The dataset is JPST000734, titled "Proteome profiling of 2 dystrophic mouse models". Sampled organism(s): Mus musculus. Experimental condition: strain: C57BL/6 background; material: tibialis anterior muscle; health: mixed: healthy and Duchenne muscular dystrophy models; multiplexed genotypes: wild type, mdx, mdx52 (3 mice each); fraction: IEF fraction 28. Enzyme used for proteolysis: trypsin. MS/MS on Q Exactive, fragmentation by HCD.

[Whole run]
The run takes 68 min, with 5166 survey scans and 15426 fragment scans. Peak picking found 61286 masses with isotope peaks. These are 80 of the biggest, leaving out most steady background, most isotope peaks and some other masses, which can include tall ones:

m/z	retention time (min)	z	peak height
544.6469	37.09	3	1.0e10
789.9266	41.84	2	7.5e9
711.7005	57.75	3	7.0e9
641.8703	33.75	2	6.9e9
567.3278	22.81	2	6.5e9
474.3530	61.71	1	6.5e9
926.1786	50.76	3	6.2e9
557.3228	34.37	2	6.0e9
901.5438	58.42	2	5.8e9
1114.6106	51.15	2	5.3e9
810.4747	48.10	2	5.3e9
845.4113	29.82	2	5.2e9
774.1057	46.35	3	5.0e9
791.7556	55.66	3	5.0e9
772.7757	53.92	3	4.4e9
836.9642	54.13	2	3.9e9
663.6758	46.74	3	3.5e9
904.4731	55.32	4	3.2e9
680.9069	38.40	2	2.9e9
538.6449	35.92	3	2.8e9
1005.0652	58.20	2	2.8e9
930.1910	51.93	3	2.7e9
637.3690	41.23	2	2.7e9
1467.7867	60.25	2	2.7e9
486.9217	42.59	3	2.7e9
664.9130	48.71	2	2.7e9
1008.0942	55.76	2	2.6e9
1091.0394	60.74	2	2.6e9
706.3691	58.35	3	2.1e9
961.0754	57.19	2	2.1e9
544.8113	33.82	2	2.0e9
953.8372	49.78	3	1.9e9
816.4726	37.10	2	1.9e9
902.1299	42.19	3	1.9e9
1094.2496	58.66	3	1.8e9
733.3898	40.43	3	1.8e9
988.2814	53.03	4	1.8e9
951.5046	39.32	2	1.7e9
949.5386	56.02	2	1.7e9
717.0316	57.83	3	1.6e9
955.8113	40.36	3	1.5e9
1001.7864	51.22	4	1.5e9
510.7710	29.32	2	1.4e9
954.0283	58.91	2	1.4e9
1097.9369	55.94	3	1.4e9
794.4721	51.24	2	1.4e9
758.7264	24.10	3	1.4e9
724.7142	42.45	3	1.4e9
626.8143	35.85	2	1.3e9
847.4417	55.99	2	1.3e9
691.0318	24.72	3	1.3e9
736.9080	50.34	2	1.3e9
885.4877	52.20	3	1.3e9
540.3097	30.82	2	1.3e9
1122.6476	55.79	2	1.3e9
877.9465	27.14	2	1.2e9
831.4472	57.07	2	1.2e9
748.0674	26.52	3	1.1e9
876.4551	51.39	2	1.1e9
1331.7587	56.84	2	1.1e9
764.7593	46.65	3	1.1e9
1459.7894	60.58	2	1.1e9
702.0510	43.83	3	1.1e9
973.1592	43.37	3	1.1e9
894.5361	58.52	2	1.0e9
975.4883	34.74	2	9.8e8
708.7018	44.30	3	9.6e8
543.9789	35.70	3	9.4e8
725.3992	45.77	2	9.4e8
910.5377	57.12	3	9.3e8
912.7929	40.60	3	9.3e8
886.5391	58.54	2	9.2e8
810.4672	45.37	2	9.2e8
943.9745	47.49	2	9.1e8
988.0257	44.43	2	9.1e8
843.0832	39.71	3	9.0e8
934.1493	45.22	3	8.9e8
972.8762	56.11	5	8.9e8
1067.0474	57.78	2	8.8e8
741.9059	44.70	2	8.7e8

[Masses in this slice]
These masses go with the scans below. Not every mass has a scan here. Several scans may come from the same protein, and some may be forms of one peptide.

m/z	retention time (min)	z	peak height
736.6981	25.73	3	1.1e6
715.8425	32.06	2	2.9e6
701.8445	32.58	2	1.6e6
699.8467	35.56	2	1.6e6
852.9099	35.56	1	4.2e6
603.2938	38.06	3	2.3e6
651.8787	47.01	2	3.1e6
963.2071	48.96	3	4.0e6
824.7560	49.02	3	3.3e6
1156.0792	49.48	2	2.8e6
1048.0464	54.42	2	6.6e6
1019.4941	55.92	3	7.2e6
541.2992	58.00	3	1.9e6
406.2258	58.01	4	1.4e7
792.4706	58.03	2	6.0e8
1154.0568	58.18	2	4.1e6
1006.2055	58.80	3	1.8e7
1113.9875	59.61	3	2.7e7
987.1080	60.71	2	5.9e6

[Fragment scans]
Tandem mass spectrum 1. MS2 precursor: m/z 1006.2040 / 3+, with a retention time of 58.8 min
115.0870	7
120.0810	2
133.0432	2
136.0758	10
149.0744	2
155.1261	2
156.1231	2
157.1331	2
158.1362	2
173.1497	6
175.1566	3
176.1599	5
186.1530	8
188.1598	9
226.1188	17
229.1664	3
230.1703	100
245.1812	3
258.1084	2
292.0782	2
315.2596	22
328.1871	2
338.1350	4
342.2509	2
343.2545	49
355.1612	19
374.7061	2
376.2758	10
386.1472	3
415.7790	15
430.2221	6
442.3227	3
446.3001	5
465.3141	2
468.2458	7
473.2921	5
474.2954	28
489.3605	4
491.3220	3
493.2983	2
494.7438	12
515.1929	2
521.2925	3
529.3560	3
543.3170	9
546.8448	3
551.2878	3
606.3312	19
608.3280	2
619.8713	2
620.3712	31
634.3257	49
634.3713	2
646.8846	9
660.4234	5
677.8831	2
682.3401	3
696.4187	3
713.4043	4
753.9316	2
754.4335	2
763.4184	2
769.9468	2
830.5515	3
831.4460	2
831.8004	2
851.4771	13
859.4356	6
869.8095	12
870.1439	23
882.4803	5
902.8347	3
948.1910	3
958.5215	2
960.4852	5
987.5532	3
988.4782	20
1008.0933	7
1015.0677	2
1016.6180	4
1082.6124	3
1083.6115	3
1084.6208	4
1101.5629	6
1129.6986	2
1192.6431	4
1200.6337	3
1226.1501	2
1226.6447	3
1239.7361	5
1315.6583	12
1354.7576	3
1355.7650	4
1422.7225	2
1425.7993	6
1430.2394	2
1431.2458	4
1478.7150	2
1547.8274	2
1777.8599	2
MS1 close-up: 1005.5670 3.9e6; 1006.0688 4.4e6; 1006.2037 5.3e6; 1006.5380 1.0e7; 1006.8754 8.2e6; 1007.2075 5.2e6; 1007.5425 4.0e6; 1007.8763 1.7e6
Match: [TMT6plex]-LMC[Carbamidomethyl]PQEIVDYIADK[TMT6plex]K[TMT6plex]DVYE
Reliability: firm
Labelled peaks:
tag ion 230.1703
b(3) 634.3257
b(1) 343.2545
y(6)^2 620.3712
b(2) 474.2954
a(1) 315.2596
b(6) 988.4782
internal-PQE 355.1612
a(3) 606.3312
internal-PQ 226.1188
y(10)^2 851.4771
b(9) 1315.6583
imm(Y) 136.0758
internal-PQEI 468.2458
b(5) 859.4356
b(7) 1101.5629
y(8) 1425.7993
a(2) 446.3001
y(6) 1239.7361
internal-DK[TMT6plex] 473.2921
a(6) 960.4852
y(5) 882.4803
y(7) 13C 1355.7650
y(8)^2 713.4043
internal-PQEIVD 682.3401
b(8) 1200.6337
y(7) 1354.7576
internal-DK[TMT6plex]K[TMT6plex] 830.5515
internal-C[Carbamidomethyl]PQ 386.1472
internal-QE 258.1084
internal-MC[Carbamidomethyl] 292.0782
a(5) 831.4460
y(12)^2 958.5215
y(7)^2 677.8831
b(10) 1478.7150
imm(C(cam)) 133.0432
internal-C[Carbamidomethyl]PQE 515.1929
internal-IVD 328.1871
y(9)^2 769.9468
y(13)^2 1015.0677
b(13) 1777.8599

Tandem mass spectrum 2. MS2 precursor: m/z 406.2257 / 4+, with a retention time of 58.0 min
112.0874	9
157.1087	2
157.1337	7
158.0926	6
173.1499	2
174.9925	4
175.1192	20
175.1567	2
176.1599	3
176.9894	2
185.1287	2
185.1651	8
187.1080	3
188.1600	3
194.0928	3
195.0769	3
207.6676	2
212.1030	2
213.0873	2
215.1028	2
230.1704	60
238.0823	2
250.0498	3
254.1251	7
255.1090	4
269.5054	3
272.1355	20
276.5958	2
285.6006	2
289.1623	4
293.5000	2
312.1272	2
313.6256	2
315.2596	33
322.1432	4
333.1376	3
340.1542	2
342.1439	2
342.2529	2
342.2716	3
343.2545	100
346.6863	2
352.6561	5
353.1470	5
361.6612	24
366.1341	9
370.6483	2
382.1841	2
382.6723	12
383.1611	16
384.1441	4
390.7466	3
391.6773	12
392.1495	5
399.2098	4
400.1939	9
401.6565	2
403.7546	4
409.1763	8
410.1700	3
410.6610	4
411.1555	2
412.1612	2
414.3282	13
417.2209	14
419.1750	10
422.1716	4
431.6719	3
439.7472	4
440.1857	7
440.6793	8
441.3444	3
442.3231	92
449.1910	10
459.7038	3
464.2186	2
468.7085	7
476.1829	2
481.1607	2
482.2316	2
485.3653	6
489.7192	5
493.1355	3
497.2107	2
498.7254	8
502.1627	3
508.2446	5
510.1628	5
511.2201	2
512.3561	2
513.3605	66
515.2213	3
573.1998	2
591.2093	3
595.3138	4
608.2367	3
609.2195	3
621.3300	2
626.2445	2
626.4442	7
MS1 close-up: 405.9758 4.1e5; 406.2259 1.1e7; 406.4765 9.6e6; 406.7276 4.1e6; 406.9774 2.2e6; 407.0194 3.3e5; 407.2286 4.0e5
Match: [TMT6plex]-LVAIVDVIDQNR with a calcium ion in place of two protons (+37.947 Da) (unlocalised)
Reliability: good
Labelled peaks:
b(1) 343.2545
b(2) 442.3231
b(3) 513.3605
tag ion 230.1704
a(1) 315.2596
y(2)-NH3 272.1355
y(1) 175.1192
y(6)-NH3^2 383.1611
y(3) 417.2209
a(2) 414.3282
y(6)-H2O^2 382.6723
y(6)^2 391.6773
y(7)^2 449.1910
y(3)-NH3 400.1939
imm(R-NH3) 112.0874
internal-VID[Cation:Ca] 366.1341
y(8)^2 498.7254
y(7)-NH3^2 440.6793
internal-AI-CO 157.1337
b(4) 626.4442
y(7)-H2O^2 440.1857
a(3) 485.3653
y(1)-NH3 158.0926
y(8)-H2O^2 489.7192
y(3)-H2O 399.2098
y(2) 289.1623
y(5)-H2O^2 333.1376
internal-VD-CO 187.1080
internal-DVID[Cation:Ca] 481.1607
y(1)-H2O 157.1087
internal-VD 215.1028
y(4)-H2O^2 276.5958
y(5)^2 342.1439
internal-AI 185.1287
y(4)^2 285.6006

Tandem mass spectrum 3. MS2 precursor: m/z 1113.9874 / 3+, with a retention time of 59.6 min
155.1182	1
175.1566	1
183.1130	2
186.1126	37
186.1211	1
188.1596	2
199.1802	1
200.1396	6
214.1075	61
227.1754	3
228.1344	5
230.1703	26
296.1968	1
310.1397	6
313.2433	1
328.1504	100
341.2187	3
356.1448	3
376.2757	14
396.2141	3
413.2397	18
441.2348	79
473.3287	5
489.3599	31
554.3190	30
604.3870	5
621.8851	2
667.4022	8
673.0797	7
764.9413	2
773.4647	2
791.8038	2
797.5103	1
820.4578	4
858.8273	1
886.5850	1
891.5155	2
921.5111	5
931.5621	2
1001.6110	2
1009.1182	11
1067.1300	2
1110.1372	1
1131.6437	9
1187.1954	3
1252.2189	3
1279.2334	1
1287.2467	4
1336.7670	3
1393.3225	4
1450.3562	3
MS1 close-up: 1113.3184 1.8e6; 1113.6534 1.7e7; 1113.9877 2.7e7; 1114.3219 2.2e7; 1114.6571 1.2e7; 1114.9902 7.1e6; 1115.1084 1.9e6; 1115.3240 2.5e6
Match: [TMT6plex]-LNIIIVAEGAIDK[Succinyl]NGK[TMT6plex]PITSEDIK[TMT6plex] via the M+1 peak
Reliability: speculative
Labelled peaks:
y(2) 489.3599
tag ion 230.1703
y(1) 376.2757
y(8) 1131.6437
y(6) 921.5111
y(3) 604.3870
y(5) 820.4578
y(10)^2 773.4647

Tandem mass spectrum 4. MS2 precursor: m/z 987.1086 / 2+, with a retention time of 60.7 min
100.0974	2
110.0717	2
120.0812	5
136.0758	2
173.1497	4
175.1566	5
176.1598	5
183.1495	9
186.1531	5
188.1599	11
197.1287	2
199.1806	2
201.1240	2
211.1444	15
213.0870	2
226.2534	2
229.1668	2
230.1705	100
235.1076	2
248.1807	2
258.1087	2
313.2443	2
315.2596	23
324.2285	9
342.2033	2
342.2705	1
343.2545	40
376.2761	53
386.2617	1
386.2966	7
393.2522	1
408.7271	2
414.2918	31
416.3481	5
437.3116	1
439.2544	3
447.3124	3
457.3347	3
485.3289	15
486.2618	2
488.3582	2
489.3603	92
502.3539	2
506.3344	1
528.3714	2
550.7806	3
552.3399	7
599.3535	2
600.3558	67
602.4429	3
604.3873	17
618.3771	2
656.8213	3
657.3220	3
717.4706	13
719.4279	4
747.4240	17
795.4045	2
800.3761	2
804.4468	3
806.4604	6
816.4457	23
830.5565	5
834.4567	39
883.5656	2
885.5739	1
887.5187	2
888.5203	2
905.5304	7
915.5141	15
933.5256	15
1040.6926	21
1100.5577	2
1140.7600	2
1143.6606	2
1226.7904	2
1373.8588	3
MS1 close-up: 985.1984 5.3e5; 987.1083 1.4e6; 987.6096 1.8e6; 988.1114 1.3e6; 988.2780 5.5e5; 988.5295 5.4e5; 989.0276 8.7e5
Match: [TMT6plex]-LAADFSVPLIIDIK[TMT6plex]
Reliability: firm
Labelled peaks:
tag ion 230.1705
y(2) 489.3603
b(4) 600.3558
y(1) 376.2761
b(1) 343.2545
b(6) 834.4567
b(2) 414.2918
b(6)-H2O 816.4457
a(1) 315.2596
y(7) 1040.6926
y(3) 604.3873
b(5) 747.4240
b(3) 485.3289
b(7) 933.5256
internal-PL 211.1444
b(7)-H2O 915.5141
y(4) 717.4706
internal-PLI 324.2285
internal-PL-CO 183.1495
a(7) 905.5304
a(2) 386.2966
internal-PLIID 552.3399
a(6) 806.4604
y(5) 830.5565
imm(F) 120.0812
a(5) 719.4279
a(3) 457.3347
y(10) 1373.8588
y(9) 1226.7904
b(9) 1143.6606
internal-IID 342.2033
internal-AAD 258.1087
internal-FS 235.1076
internal-VP 197.1287
internal-PLII 437.3116

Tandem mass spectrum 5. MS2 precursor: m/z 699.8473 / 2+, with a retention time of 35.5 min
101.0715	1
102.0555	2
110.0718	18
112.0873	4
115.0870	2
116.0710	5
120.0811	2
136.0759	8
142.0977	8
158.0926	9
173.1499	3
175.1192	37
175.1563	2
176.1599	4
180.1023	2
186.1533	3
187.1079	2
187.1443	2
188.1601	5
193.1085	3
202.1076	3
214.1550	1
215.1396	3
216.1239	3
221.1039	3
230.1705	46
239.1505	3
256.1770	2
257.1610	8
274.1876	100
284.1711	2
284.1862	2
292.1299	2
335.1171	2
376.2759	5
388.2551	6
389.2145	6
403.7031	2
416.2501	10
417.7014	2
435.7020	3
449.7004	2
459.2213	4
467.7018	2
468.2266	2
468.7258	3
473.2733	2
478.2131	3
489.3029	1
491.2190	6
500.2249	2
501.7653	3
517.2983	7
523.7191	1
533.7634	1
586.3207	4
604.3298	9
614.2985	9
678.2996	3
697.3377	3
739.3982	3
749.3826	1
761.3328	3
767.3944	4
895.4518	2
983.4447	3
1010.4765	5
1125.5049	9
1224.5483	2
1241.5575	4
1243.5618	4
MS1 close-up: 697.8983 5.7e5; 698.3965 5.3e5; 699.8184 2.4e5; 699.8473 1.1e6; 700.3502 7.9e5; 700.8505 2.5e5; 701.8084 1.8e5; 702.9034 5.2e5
Match: [TMT6plex]-WTSYQDDVR
Reliability: firm
Labelled peaks:
y(2) 274.1876
tag ion 230.1705
y(1) 175.1192
b(1) 416.2501
b(3) 604.3298
b(7) 1125.5049
y(1)-NH3 158.0926
imm(Y) 136.0759
y(2)-NH3 257.1610
b(2) 517.2983
a(1) 388.2551
y(3) 389.2145
b(6) 1010.4765
imm(R-NH3) 112.0873
b(4) 767.3944
b(3)-H2O 586.3207
a(4) 739.3982
y(8) 983.4447
y(2)-H2O 256.1770
b(5) 895.4518
internal-YQ 292.1299
imm(Q) 101.0715
b(4)-H2O 749.3826
a(2) 489.3029

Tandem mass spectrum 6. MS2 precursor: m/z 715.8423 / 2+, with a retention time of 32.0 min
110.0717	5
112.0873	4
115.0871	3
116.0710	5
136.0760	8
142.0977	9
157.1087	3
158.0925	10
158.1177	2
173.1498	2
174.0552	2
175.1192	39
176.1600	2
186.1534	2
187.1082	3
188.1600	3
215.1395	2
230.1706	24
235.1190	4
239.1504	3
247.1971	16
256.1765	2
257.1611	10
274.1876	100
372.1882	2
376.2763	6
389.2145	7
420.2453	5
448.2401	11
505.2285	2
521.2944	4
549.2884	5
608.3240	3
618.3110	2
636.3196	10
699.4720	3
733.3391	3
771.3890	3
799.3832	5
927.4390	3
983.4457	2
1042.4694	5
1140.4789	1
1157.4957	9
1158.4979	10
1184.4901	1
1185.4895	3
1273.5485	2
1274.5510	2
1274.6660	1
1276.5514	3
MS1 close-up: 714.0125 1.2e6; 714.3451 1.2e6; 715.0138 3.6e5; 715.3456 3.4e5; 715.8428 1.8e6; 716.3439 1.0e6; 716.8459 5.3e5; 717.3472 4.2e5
Against scan 5, this peptide measures about 31.99 Da heavier. Shared peaks include that scan's y(1), y(2), y(3) and y(8). Moved by the same mass: scan 5's b(1) to 448.2401, b(2) to 549.2884, b(3) to 636.3196, b(4) to 799.3832, b(5) to 927.4390.
Match: [TMT6plex]-W[Dioxidation]TSYQDDVR
Reliability: good
Labelled peaks:
y(2) 274.1876
y(1) 175.1192
tag ion 230.1706
b(1) 448.2401
y(2)-NH3 257.1611
y(1)-NH3 158.0925
b(3) 636.3196
b(7) 13C 1158.4979
b(7) 1157.4957
imm(Y) 136.0760
y(3) 389.2145
b(2) 549.2884
b(6) 1042.4694
a(1) 420.2453
b(4) 799.3832
a(2) 521.2944
imm(R-NH3) 112.0873
b(5) 927.4390
y(1)-H2O 157.1087
a(3) 608.3240
a(4) 771.3890
b(3)-H2O 618.3110
y(8) 983.4457
y(2)-H2O 256.1765
y(3)-NH3 372.1882
b(7)-NH3 1140.4789

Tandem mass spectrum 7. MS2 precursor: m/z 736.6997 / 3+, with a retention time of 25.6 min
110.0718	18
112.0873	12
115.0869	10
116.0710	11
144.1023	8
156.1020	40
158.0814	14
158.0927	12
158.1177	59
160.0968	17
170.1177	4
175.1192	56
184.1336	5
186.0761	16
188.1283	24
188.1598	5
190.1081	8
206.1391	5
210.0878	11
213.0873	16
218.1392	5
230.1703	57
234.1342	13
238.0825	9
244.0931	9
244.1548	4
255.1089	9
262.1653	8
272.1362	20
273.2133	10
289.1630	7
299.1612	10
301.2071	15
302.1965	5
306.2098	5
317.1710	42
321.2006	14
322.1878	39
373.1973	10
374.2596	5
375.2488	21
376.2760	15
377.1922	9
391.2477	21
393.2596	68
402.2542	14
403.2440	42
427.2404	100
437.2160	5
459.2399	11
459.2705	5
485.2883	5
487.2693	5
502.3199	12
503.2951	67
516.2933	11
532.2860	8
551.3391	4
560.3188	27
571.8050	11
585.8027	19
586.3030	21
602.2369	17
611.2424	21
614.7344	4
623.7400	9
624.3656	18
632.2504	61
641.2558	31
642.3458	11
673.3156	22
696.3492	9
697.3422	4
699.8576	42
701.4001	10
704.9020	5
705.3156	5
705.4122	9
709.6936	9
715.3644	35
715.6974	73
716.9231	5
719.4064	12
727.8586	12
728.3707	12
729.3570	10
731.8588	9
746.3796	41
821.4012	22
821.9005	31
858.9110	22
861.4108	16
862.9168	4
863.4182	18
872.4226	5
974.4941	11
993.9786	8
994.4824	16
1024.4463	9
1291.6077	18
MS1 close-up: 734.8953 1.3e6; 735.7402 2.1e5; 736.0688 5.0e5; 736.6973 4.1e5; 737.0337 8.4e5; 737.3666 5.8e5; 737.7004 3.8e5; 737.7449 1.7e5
Match: [TMT6plex]-ATM[Oxidation]RPDSTEIDQDTINR
Reliability: good
Labelled peaks:
precursor-CH4SO^3 13C 715.6974
y(4) 503.2951
tag ion 230.1703
y(1) 175.1192
y(6) 746.3796
precursor-CH4SO^3 715.3644
y(14)-NH3^2 821.9005
y(14)-H2O^2 821.4012
y(2)-NH3 272.1362
y(11) 1291.6077
y(7) 861.4108
b(1) 301.2071
b(2) 402.2542
y(1)-NH3 158.0927
imm(R-NH3) 112.0873
y(6)-H2O 728.3707
b(6)^2 459.2399
y(8) 974.4941
y(6)-NH3 729.3570
a(1) 273.2133
b(11)^2 731.8588
y(2) 289.1630
a(2) 374.2596
y(4)-H2O 485.2883

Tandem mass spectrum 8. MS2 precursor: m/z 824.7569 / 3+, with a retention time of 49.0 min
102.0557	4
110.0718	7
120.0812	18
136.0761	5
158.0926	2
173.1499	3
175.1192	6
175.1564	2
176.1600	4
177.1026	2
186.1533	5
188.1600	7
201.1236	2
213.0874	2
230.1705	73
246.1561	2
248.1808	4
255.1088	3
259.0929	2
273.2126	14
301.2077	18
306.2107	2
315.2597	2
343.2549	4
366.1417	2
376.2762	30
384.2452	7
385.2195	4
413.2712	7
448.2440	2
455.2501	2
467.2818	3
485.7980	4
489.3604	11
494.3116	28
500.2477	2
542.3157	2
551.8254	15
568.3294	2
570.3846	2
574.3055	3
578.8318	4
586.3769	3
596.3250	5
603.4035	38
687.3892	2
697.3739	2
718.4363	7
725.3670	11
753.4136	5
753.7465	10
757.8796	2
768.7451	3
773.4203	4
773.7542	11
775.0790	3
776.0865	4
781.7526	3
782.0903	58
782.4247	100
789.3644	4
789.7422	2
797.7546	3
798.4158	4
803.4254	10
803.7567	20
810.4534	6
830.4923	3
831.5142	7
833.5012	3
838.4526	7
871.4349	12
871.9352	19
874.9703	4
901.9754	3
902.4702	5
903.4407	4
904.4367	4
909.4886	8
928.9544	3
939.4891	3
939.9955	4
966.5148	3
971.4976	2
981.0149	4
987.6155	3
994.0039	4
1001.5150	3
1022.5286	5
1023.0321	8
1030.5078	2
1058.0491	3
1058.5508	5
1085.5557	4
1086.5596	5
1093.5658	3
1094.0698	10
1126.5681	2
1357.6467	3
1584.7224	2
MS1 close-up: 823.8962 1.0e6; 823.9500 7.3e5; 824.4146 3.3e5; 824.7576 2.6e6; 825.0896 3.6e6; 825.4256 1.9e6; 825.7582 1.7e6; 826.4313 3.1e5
Match: [TMT6plex]-AM[Oxidation]M[Oxidation]EEIAGFEDRLDNLK[TMT6plex]
Reliability: firm
Labelled peaks:
tag ion 230.1705
y(3) 603.4035
y(1) 376.2762
y(6)^2 494.3116
precursor-CH4SO^3 13C 803.7567
b(1) 301.2077
imm(F) 120.0812
y(7)^2 551.8254
a(1) 273.2126
y(2) 489.3604
precursor-CH4SO^3 803.4254
y(5) 831.5142
b(2)-CH4SO 384.2452
y(4) 718.4363
y(12)^2 810.4534
y(14)^2 13C 939.9955
y(6)-NH3^2 485.7980
internal-DRL 385.2195
b(5)-CH4SO 789.3644
imm(E) 102.0557
y(13)^2 874.9703
y(6) 987.6155
y(3)-NH3 586.3769
y(14)^2 939.4891
internal-DRLD 500.2477
b(2) 448.2440
b(8)-CH4SO 1030.5078

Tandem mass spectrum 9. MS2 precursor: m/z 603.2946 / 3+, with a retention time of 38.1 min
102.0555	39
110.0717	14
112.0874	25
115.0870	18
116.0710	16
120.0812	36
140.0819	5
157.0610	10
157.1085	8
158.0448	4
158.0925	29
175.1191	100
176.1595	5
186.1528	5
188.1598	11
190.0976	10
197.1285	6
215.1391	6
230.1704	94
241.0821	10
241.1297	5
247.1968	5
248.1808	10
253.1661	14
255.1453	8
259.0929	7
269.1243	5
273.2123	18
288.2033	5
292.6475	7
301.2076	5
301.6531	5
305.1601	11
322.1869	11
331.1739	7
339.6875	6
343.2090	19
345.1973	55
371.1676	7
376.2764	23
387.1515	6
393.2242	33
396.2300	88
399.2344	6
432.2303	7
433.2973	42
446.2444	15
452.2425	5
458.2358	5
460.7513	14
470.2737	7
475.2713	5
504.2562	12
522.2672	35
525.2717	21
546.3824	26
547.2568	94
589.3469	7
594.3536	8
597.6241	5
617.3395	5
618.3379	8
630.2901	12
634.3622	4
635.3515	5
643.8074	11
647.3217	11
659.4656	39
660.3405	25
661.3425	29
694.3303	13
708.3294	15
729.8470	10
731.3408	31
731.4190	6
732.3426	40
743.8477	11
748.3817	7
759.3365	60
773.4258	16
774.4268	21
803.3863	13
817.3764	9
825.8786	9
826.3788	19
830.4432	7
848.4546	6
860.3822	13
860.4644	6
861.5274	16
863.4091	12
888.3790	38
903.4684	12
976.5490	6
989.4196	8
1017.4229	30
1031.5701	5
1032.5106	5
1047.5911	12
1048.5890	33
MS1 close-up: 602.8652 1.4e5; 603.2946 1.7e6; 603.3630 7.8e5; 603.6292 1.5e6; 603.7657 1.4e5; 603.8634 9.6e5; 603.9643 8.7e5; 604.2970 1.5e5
Match: [TMT6plex]-DTD[Dehydrated]SEEEIREAFR
Reliability: tentative
Next best: [TMT6plex]-DTDSE[Dehydrated]EEIREAFR, speculative; [TMT6plex]-DTDS[Dehydrated]EEEIREAFR, speculative
Labelled peaks, taking the likeliest candidate:
y(1) 175.1191
tag ion 230.1704
y(6)^2 396.2300
b(5) 759.3365
b(1) 345.1973
y(12)^2 732.3426
imm(E) 102.0555
b(6) 888.3790
imm(F) 120.0812
y(4) 522.2672
y(3) 393.2242
a(5) 731.3408
b(7) 1017.4229
y(1)-NH3 158.0925
y(5)-NH3 661.3425
imm(R-NH3) 112.0874
y(6)-NH3 774.4268
y(8)^2 525.2717
b(2) 446.2444
b(10)^2 708.3294
y(7)^2 460.7513
a(6) 860.3822
y(4)-H2O 504.2562
b(4) 630.2901
y(7)-NH3 903.4684
y(2) 322.1869
y(2)-NH3 305.1601
b(9)^2 643.8074
b(11)^2 743.8477
internal-EE-H2O 241.0821
b(12)^2 817.3764
y(1)-H2O 157.1085
y(5)-NH3^2 331.1739
internal-EE 259.0929
internal-IREA 470.2737
internal-EIR 399.2344
y(5)^2 339.6875
y(7)-NH3^2 452.2425
y(8)-NH3 1032.5106
precursor-NH3^3 597.6241

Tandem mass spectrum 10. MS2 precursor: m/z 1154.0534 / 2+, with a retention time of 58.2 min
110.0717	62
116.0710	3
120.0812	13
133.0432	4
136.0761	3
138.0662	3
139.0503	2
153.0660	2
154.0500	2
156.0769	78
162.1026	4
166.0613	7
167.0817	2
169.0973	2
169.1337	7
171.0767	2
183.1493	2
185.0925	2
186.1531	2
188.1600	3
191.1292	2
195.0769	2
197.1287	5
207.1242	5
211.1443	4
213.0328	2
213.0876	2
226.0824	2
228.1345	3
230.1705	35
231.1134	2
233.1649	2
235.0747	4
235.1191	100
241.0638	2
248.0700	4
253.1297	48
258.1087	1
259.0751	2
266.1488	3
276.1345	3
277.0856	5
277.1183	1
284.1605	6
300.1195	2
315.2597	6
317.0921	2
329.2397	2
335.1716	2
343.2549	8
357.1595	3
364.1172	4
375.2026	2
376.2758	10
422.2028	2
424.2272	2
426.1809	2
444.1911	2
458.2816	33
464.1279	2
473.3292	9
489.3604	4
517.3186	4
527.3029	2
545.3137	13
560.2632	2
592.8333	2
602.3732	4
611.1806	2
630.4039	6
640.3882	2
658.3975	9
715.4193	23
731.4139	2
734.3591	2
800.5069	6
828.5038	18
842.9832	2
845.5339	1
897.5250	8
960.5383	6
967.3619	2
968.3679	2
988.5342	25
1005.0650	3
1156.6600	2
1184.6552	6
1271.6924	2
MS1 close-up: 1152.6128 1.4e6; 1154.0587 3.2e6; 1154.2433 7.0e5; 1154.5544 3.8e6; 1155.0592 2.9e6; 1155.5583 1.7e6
Match: [TMT6plex]-LDSLGLC[Carbamidomethyl]PVSC[Carbamidomethyl]SM[Oxidation]EFIPH
Reliability: firm
Labelled peaks:
y(2)-H2O 235.1191
y(1) 156.0769
imm(H) 110.0717
y(2) 253.1297
tag ion 230.1705
b(2) 458.2816
b(7) 988.5342
b(5) 715.4193
b(6) 828.5038
imm(F) 120.0812
b(3) 545.3137
b(4) 658.3975
b(1) 343.2549
internal-PV-CO 169.1337
a(4) 630.4039
a(1) 315.2597
b(9) 1184.6552
a(7) 960.5383
a(6) 800.5069
internal-PVS 284.1605
internal-PV 197.1287
internal-M[Oxidation]E 277.0856
internal-SM[Oxidation] 235.0747
imm(C(cam)) 133.0432
a(3) 517.3186
internal-SM[Oxidation]E 364.1172
internal-IP 211.1443
internal-SC[Carbamidomethyl] 248.0700
y(1)-H2O 138.0662
internal-PVS-H2O 266.1488
internal-C[Carbamidomethyl]PV 357.1595
internal-IP-CO 183.1493
internal-C[Carbamidomethyl]PVS 444.1911
b(3)-H2O 527.3029
internal-M[Oxidation]E-H2O 259.0751
b(4)-H2O 640.3882
a(9) 1156.6600
b(10) 1271.6924
internal-EF 277.1183

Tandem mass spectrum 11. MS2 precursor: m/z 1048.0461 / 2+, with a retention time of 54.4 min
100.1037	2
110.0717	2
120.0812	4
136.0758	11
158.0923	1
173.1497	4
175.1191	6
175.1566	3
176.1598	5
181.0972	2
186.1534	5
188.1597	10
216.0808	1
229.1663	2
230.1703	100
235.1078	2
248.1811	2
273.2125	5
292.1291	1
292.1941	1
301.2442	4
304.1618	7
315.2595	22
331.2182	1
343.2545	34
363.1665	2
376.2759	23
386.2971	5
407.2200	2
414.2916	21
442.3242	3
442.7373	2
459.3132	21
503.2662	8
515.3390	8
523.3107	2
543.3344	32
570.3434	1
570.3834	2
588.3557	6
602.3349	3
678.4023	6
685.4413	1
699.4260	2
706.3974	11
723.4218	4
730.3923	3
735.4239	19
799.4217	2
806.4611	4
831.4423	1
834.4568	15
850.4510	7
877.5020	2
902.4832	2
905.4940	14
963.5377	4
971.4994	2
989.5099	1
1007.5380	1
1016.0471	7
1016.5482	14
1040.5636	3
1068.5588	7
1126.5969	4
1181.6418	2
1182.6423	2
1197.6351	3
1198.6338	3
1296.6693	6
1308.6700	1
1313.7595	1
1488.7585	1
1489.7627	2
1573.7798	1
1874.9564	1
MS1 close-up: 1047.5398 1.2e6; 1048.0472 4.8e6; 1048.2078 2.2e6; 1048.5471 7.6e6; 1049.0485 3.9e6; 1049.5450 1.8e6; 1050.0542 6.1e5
Match: [TMT6plex]-LAEYQAYIDFEM[Oxidation]K[TMT6plex]
Reliability: firm
Labelled peaks:
tag ion 230.1703
b(1) 343.2545
b(3) 543.3344
y(1) 376.2759
a(1) 315.2595
b(2) 414.2916
y(2)-CH4SO 459.3132
y(4)-CH4SO 735.4239
b(5) 834.4568
b(6) 905.4940
precursor-CH4SO^2 13C 1016.5482
b(4) 706.3974
imm(Y) 136.0758
a(3) 515.3390
y(5)-CH4SO 850.4510
precursor-CH4SO^2 1016.0471
b(7) 1068.5588
b(9) 1296.6693
a(4) 678.4023
y(3)-CH4SO 588.3557
a(2) 386.2971
a(5) 806.4611
y(6)-CH4SO 963.5377
y(7)-CH4SO 1126.5969
imm(F) 120.0812
y(8)-CH4SO 13C 1198.6338
y(8)-CH4SO 1197.6351
a(7) 1040.5636
a(6) 877.5020
internal-YQA 363.1665
b(8) 13C 1182.6423
y(4) 799.4217
y(2) 523.3107
y(10)-CH4SO 13C 1489.7627
internal-AY 235.1078
b(8) 1181.6418
y(10)-CH4SO 1488.7585
internal-YQ 292.1291

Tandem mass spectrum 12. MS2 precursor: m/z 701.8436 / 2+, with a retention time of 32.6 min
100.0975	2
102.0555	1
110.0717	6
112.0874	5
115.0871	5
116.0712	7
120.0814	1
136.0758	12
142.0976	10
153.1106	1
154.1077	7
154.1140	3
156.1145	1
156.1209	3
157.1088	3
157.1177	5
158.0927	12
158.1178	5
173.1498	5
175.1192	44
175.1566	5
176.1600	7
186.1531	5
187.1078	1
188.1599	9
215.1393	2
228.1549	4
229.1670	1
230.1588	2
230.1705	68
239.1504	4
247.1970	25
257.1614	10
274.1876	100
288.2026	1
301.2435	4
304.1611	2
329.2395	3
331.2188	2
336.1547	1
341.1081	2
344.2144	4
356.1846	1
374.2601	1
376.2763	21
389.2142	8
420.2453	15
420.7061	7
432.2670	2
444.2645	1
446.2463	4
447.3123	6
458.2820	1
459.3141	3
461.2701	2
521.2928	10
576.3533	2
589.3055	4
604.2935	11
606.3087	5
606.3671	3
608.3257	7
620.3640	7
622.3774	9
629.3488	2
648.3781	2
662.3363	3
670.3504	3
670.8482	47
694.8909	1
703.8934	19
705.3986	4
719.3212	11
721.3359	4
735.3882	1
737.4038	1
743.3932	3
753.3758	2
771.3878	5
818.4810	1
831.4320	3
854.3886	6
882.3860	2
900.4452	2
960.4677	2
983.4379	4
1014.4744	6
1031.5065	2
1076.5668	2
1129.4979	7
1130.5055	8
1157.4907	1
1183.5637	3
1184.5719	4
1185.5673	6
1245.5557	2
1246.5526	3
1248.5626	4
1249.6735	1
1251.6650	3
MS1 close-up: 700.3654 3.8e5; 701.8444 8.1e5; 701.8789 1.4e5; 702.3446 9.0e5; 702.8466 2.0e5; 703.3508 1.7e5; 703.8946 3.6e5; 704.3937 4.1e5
Against scan 5, this peptide measures about 3.99 Da heavier. Shared peaks include scan 5's y(1), y(2), y(3) and y(8). Shifted by that mass: that scan's b(1) to 420.2453, b(2) to 521.2928, b(3) to 608.3257, b(4) to 771.3878, b(6) to 1014.4744.
Match: [TMT6plex]-W[Trp->Kynurenin]TSYQDDVR
Reliability: good
Labelled peaks:
y(2) 274.1876
tag ion 230.1705
y(1) 175.1192
b(1) 420.2453
y(1)-NH3 158.0927
imm(Y) 136.0758
y(2)-NH3 257.1614
b(2) 521.2928
y(3) 389.2142
b(7) 13C 1130.5055
b(3) 608.3257
b(7) 1129.4979
b(6) 1014.4744
imm(R-NH3) 112.0874
b(4) 771.3878
y(8) 983.4379
a(4) 743.3932
y(1)-H2O 157.1088
b(4)-H2O 753.3758

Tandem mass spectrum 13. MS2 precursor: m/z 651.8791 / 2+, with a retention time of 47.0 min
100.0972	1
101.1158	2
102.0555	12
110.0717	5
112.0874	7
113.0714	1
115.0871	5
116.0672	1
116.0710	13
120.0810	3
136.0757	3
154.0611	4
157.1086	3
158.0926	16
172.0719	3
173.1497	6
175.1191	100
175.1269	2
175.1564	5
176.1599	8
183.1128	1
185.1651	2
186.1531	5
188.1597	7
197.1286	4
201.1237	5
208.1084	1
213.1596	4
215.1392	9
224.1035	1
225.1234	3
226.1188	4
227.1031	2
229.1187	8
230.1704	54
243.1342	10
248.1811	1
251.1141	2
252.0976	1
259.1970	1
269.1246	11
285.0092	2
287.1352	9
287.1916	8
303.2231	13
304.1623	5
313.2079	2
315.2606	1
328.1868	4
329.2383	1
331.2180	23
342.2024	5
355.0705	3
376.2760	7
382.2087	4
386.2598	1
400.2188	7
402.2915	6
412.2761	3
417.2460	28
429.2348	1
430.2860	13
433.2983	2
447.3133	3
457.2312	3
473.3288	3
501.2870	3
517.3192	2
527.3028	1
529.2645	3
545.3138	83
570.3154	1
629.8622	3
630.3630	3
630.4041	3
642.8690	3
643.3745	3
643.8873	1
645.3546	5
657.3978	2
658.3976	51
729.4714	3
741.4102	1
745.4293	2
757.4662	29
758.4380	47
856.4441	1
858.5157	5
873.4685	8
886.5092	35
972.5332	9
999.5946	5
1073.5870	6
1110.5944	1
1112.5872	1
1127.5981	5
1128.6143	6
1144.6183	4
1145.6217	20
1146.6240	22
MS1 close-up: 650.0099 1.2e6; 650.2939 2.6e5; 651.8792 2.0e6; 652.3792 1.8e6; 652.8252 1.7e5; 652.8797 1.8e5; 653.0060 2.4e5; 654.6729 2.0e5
Match: [TMT6plex]-TVDLVELER
Reliability: firm
Labelled peaks:
y(1) 175.1191
b(3) 545.3138
tag ion 230.1704
b(4) 658.3976
y(6) 758.4380
b(6) 886.5092
b(5) 757.4662
y(3) 417.2460
b(1) 331.2180
y(1)-NH3 158.0926
b(2) 430.2860
a(1) 303.2231
imm(E) 102.0555
internal-EL 243.1342
y(2)-NH3 287.1352
internal-EL-CO 215.1392
y(8) 972.5332
y(7) 873.4685
internal-DL 229.1187
imm(R-NH3) 112.0874
y(3)-NH3 400.2188
a(2) 402.2915
b(7) 999.5946
a(6) 858.5157
y(2) 304.1623
internal-LVE 342.2024
internal-DL-CO 201.1237
y(5) 645.3546
internal-LV 213.1596
internal-VDL 328.1868
precursor-H2O^2 13C 643.3745
a(5) 729.4714
internal-EL-H2O 225.1234
y(4)-NH3 529.2645
precursor-H2O^2 642.8690
internal-DLVE 457.2312
y(1)-H2O 157.1086
a(4) 630.4041
b(2)-H2O 412.2761
internal-LV-CO 185.1651
a(3) 517.3192
y(6)-NH3 741.4102
b(3)-H2O 527.3028
y(7)-NH3 856.4441

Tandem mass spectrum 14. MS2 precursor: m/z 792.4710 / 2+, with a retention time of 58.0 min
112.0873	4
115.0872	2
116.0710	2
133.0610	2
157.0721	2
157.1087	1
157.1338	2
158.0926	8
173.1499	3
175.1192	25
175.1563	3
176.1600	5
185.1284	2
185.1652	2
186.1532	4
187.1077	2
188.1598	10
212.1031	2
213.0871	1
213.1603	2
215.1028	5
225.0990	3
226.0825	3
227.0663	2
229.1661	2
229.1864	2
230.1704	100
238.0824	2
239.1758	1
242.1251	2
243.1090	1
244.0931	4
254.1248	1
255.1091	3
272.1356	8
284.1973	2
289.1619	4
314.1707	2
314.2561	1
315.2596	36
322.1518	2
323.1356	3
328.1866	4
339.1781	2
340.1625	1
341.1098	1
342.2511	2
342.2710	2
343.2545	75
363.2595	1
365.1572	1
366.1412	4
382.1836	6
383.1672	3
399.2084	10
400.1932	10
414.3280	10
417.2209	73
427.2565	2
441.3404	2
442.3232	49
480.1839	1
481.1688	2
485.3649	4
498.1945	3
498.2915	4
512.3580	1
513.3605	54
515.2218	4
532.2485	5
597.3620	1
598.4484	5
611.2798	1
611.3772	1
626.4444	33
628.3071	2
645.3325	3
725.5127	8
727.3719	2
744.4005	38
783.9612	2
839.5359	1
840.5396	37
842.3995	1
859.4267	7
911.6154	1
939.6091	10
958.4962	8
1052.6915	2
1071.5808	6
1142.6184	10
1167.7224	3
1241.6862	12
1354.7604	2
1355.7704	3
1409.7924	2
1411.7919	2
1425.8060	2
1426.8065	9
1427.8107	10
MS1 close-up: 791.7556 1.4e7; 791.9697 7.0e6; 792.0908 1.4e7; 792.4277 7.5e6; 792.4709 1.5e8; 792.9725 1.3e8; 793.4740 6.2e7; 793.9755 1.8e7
Compared with scan 2, the neutral mass is about 37.95 Da lighter. Recurring here: scan 2's b(1), b(2), b(3), b(4), y(1), y(2) and y(3).
Match: [TMT6plex]-LVAIVDVIDQNR
Reliability: firm
Labelled peaks:
tag ion 230.1704
b(1) 343.2545
y(3) 417.2209
b(3) 513.3605
b(2) 442.3232
y(6) 744.4005
b(6) 840.5396
a(1) 315.2596
b(4) 626.4444
y(1) 175.1192
y(11) 1241.6862
y(3)-H2O 399.2084
y(10) 1142.6184
b(7) 939.6091
a(2) 414.3280
y(3)-NH3 400.1932
b(5) 725.5127
y(2)-NH3 272.1356
y(8) 958.4962
y(1)-NH3 158.0926
y(7) 859.4267
y(9) 1071.5808
y(4) 532.2485
a(4) 598.4484
internal-VD 215.1028
a(3) 485.3649
internal-IVD 328.1866
imm(R-NH3) 112.0873
y(4)-NH3 515.2218
internal-DQ 244.0931
y(2) 289.1619
b(9) 1167.7224
y(5) 645.3325
y(6)-NH3 727.3719
internal-VAI 284.1973
internal-VDV 314.1707
internal-AI 185.1284
b(8) 1052.6915
internal-VD-CO 187.1077
internal-IV-CO 185.1652
internal-IVDV 427.2565
internal-IV 213.1603
y(5)-NH3 628.3071
precursor-NH3^2 783.9612
internal-AI-CO 157.1338
y(1)-H2O 157.1087
y(7)-NH3 842.3995
a(7) 911.6154
internal-QN 243.1090

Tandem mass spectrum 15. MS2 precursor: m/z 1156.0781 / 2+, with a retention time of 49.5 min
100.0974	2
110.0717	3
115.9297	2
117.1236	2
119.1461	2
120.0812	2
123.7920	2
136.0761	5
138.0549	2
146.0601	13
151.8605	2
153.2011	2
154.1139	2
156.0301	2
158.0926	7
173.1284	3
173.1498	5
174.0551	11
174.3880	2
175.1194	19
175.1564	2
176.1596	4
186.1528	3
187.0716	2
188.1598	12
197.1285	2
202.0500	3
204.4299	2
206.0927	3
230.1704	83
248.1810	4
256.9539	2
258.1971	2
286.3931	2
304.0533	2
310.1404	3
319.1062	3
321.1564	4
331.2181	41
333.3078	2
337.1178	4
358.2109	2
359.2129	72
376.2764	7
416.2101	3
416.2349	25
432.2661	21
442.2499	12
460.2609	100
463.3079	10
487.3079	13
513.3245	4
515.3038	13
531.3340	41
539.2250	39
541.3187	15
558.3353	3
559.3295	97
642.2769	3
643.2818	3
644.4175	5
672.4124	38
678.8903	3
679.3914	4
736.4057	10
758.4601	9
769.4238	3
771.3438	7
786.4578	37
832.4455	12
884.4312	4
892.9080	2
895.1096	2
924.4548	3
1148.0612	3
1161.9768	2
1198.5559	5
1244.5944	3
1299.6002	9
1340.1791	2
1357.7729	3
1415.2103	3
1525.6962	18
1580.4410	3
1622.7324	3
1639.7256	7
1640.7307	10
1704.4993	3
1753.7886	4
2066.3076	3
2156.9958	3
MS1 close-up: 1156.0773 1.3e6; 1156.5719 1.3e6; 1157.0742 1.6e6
Match: [TMT6plex]-ETVINPETGEQIQSW[Dioxidation]YR
Reliability: good
Labelled peaks:
b(2) 460.2609
b(3) 559.3295
tag ion 230.1704
b(1) 359.2129
a(1) 331.2181
a(3) 531.3340
y(3)-NH3 539.2250
b(4) 672.4124
b(5) 786.4578
a(2) 432.2661
y(1) 175.1194
y(12) 1525.6962
b(3)-H2O 541.3187
b(2)-H2O 442.2499
y(13) 13C 1640.7307
y(10) 1299.6002
a(5) 758.4601
y(5) 771.3438
y(1)-NH3 158.0926
y(13) 1639.7256
imm(Y) 136.0761
a(4) 644.4175
y(9) 1198.5559
y(6) 884.4312
y(2)-NH3 321.1564
y(4) 643.2818
b(5)-NH3 769.4238
internal-PETGEQ 642.2769
internal-GE 187.0716

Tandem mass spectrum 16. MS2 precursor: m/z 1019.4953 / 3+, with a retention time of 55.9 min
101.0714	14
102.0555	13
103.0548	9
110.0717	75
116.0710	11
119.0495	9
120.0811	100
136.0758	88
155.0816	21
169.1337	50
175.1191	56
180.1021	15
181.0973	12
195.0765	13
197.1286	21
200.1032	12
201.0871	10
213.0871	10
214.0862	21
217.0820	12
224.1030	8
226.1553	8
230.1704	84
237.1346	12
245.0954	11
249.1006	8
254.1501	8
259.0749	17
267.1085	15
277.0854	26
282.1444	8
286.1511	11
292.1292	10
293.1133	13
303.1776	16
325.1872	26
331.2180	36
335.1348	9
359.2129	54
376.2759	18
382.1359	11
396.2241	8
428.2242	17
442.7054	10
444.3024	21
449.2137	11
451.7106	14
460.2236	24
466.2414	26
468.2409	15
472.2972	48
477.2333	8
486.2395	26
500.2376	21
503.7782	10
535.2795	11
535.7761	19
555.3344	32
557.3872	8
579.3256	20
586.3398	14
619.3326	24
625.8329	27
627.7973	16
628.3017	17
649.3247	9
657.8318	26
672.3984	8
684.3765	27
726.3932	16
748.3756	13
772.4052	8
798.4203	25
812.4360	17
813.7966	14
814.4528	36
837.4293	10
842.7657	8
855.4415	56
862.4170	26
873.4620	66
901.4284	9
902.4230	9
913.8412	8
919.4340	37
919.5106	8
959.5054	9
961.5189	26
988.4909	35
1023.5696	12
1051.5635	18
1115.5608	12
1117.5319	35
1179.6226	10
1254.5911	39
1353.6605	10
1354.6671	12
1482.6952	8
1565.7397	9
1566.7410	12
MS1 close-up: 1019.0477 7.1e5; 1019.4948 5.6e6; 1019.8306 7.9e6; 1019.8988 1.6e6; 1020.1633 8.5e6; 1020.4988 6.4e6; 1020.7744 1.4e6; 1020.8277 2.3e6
Match: [TMT6plex]-ELM[Oxidation]ENGPVQALM[Oxidation]EVHEDFFLYQR
Reliability: firm
Labelled peaks:
imm(F) 120.0811
imm(Y) 136.0758
tag ion 230.1704
imm(H) 110.0717
y(6) 873.4620
b(6)-CH4SO 855.4415
y(1) 175.1191
b(1) 359.2129
internal-PV-CO 169.1337
b(2) 472.2972
y(9) 1254.5911
b(6) 919.4340
a(1) 331.2180
y(8) 1117.5319
y(7) 988.4909
b(3)-CH4SO 555.3344
b(4)-CH4SO 684.3765
y(7)-NH3^2 486.2395
internal-PVQ 325.1872
y(3) 466.2414
internal-M[Oxidation]E 277.0854
b(5) 862.4170
b(5)-CH4SO 798.4203
b(3) 619.3326
internal-QALM[Oxidation] 460.2236
internal-PV 197.1286
a(2) 444.3024
internal-GP 155.0816
y(4) 579.3256
b(8)-CH4SO 1051.5635
y(9)^2 13C 628.3017
internal-M[Oxidation]E-H2O 259.0749
y(5) 726.3932
y(9)^2 627.7973
y(2) 303.1776
internal-HE 267.1085
imm(Q) 101.0714
imm(E) 102.0555
b(4) 748.3756
y(12)-CH4SO 13C 1566.7410
internal-VH 237.1346
y(10) 13C 1354.6671
b(8) 1115.5608
internal-QA 200.1032
y(3)-NH3 449.2137
internal-HED 382.1359
y(2)-NH3 286.1511
y(10) 1353.6605
b(9)-CH4SO 1179.6226
internal-YQ 292.1292
b(6)-H2O 901.4284
y(12)-CH4SO 1565.7397
internal-HE-H2O 249.1006
internal-GPV 254.1501
y(11) 1482.6952
internal-PVQA 396.2241

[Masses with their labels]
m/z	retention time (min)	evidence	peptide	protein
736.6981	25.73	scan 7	[TMT6plex]-ATM[Oxidation]RPDSTEIDQDTINR	Col6a2
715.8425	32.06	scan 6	[TMT6plex]-W[Dioxidation]TSYQDDVR	Syne1
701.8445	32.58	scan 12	[TMT6plex]-W[Trp->Kynurenin]TSYQDDVR	Syne1
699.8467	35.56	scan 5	[TMT6plex]-WTSYQDDVR	Syne1
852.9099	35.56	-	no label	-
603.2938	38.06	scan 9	[TMT6plex]-DTD[Dehydrated]SEEEIREAFR (site uncertain)	Calm1 (or a close relative)
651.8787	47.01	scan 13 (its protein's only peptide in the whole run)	[TMT6plex]-TVDLVELER	Pmpca (rests on one peptide)
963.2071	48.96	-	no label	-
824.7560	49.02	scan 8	[TMT6plex]-AM[Oxidation]M[Oxidation]EEIAGFEDRLDNLK[TMT6plex]	Syne1
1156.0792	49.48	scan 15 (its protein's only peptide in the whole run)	[TMT6plex]-ETVINPETGEQIQSW[Dioxidation]YR	Dpp3 (rests on one peptide)
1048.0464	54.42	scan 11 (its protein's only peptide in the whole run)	[TMT6plex]-LAEYQAYIDFEM[Oxidation]K[TMT6plex]	Sart3 (rests on one peptide)
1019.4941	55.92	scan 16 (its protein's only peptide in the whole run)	[TMT6plex]-ELM[Oxidation]ENGPVQALM[Oxidation]EVHEDFFLYQR	Tinagl1 (rests on one peptide)
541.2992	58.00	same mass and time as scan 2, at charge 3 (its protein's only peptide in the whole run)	[TMT6plex]-LVAIVDVIDQNR + a calcium ion in place of two protons (+37.947 Da) (site open)	Rpl14 (rests on one peptide)
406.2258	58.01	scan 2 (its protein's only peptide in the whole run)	[TMT6plex]-LVAIVDVIDQNR plus a calcium ion in place of two protons (+37.947 Da), site not determined	Rpl14 (rests on one peptide)
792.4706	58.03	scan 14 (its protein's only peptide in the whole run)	[TMT6plex]-LVAIVDVIDQNR	Rpl14 (rests on one peptide)
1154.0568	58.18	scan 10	[TMT6plex]-LDSLGLC[Carbamidomethyl]PVSC[Carbamidomethyl]SM[Oxidation]EFIPH	Taco1
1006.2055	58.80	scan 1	[TMT6plex]-LMC[Carbamidomethyl]PQEIVDYIADK[TMT6plex]K[TMT6plex]DVYE	Ndufab1
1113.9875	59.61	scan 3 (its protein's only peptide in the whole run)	[TMT6plex]-LNIIIVAEGAIDK[Succinyl]NGK[TMT6plex]PITSEDIK[TMT6plex] via the M+1 peak (only a guess)	Pfkm, if the peptide is right (rests on one peptide)
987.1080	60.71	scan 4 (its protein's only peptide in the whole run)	[TMT6plex]-LAADFSVPLIIDIK[TMT6plex]	Cad (rests on one peptide)

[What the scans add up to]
- Scans 5, 6, 8 and 12: 2 peptides of Nesprin-1 (Syne1, Q6ZWR6). These scans cover residues 3389-3397 and 3966-3982 of its 8799 residues.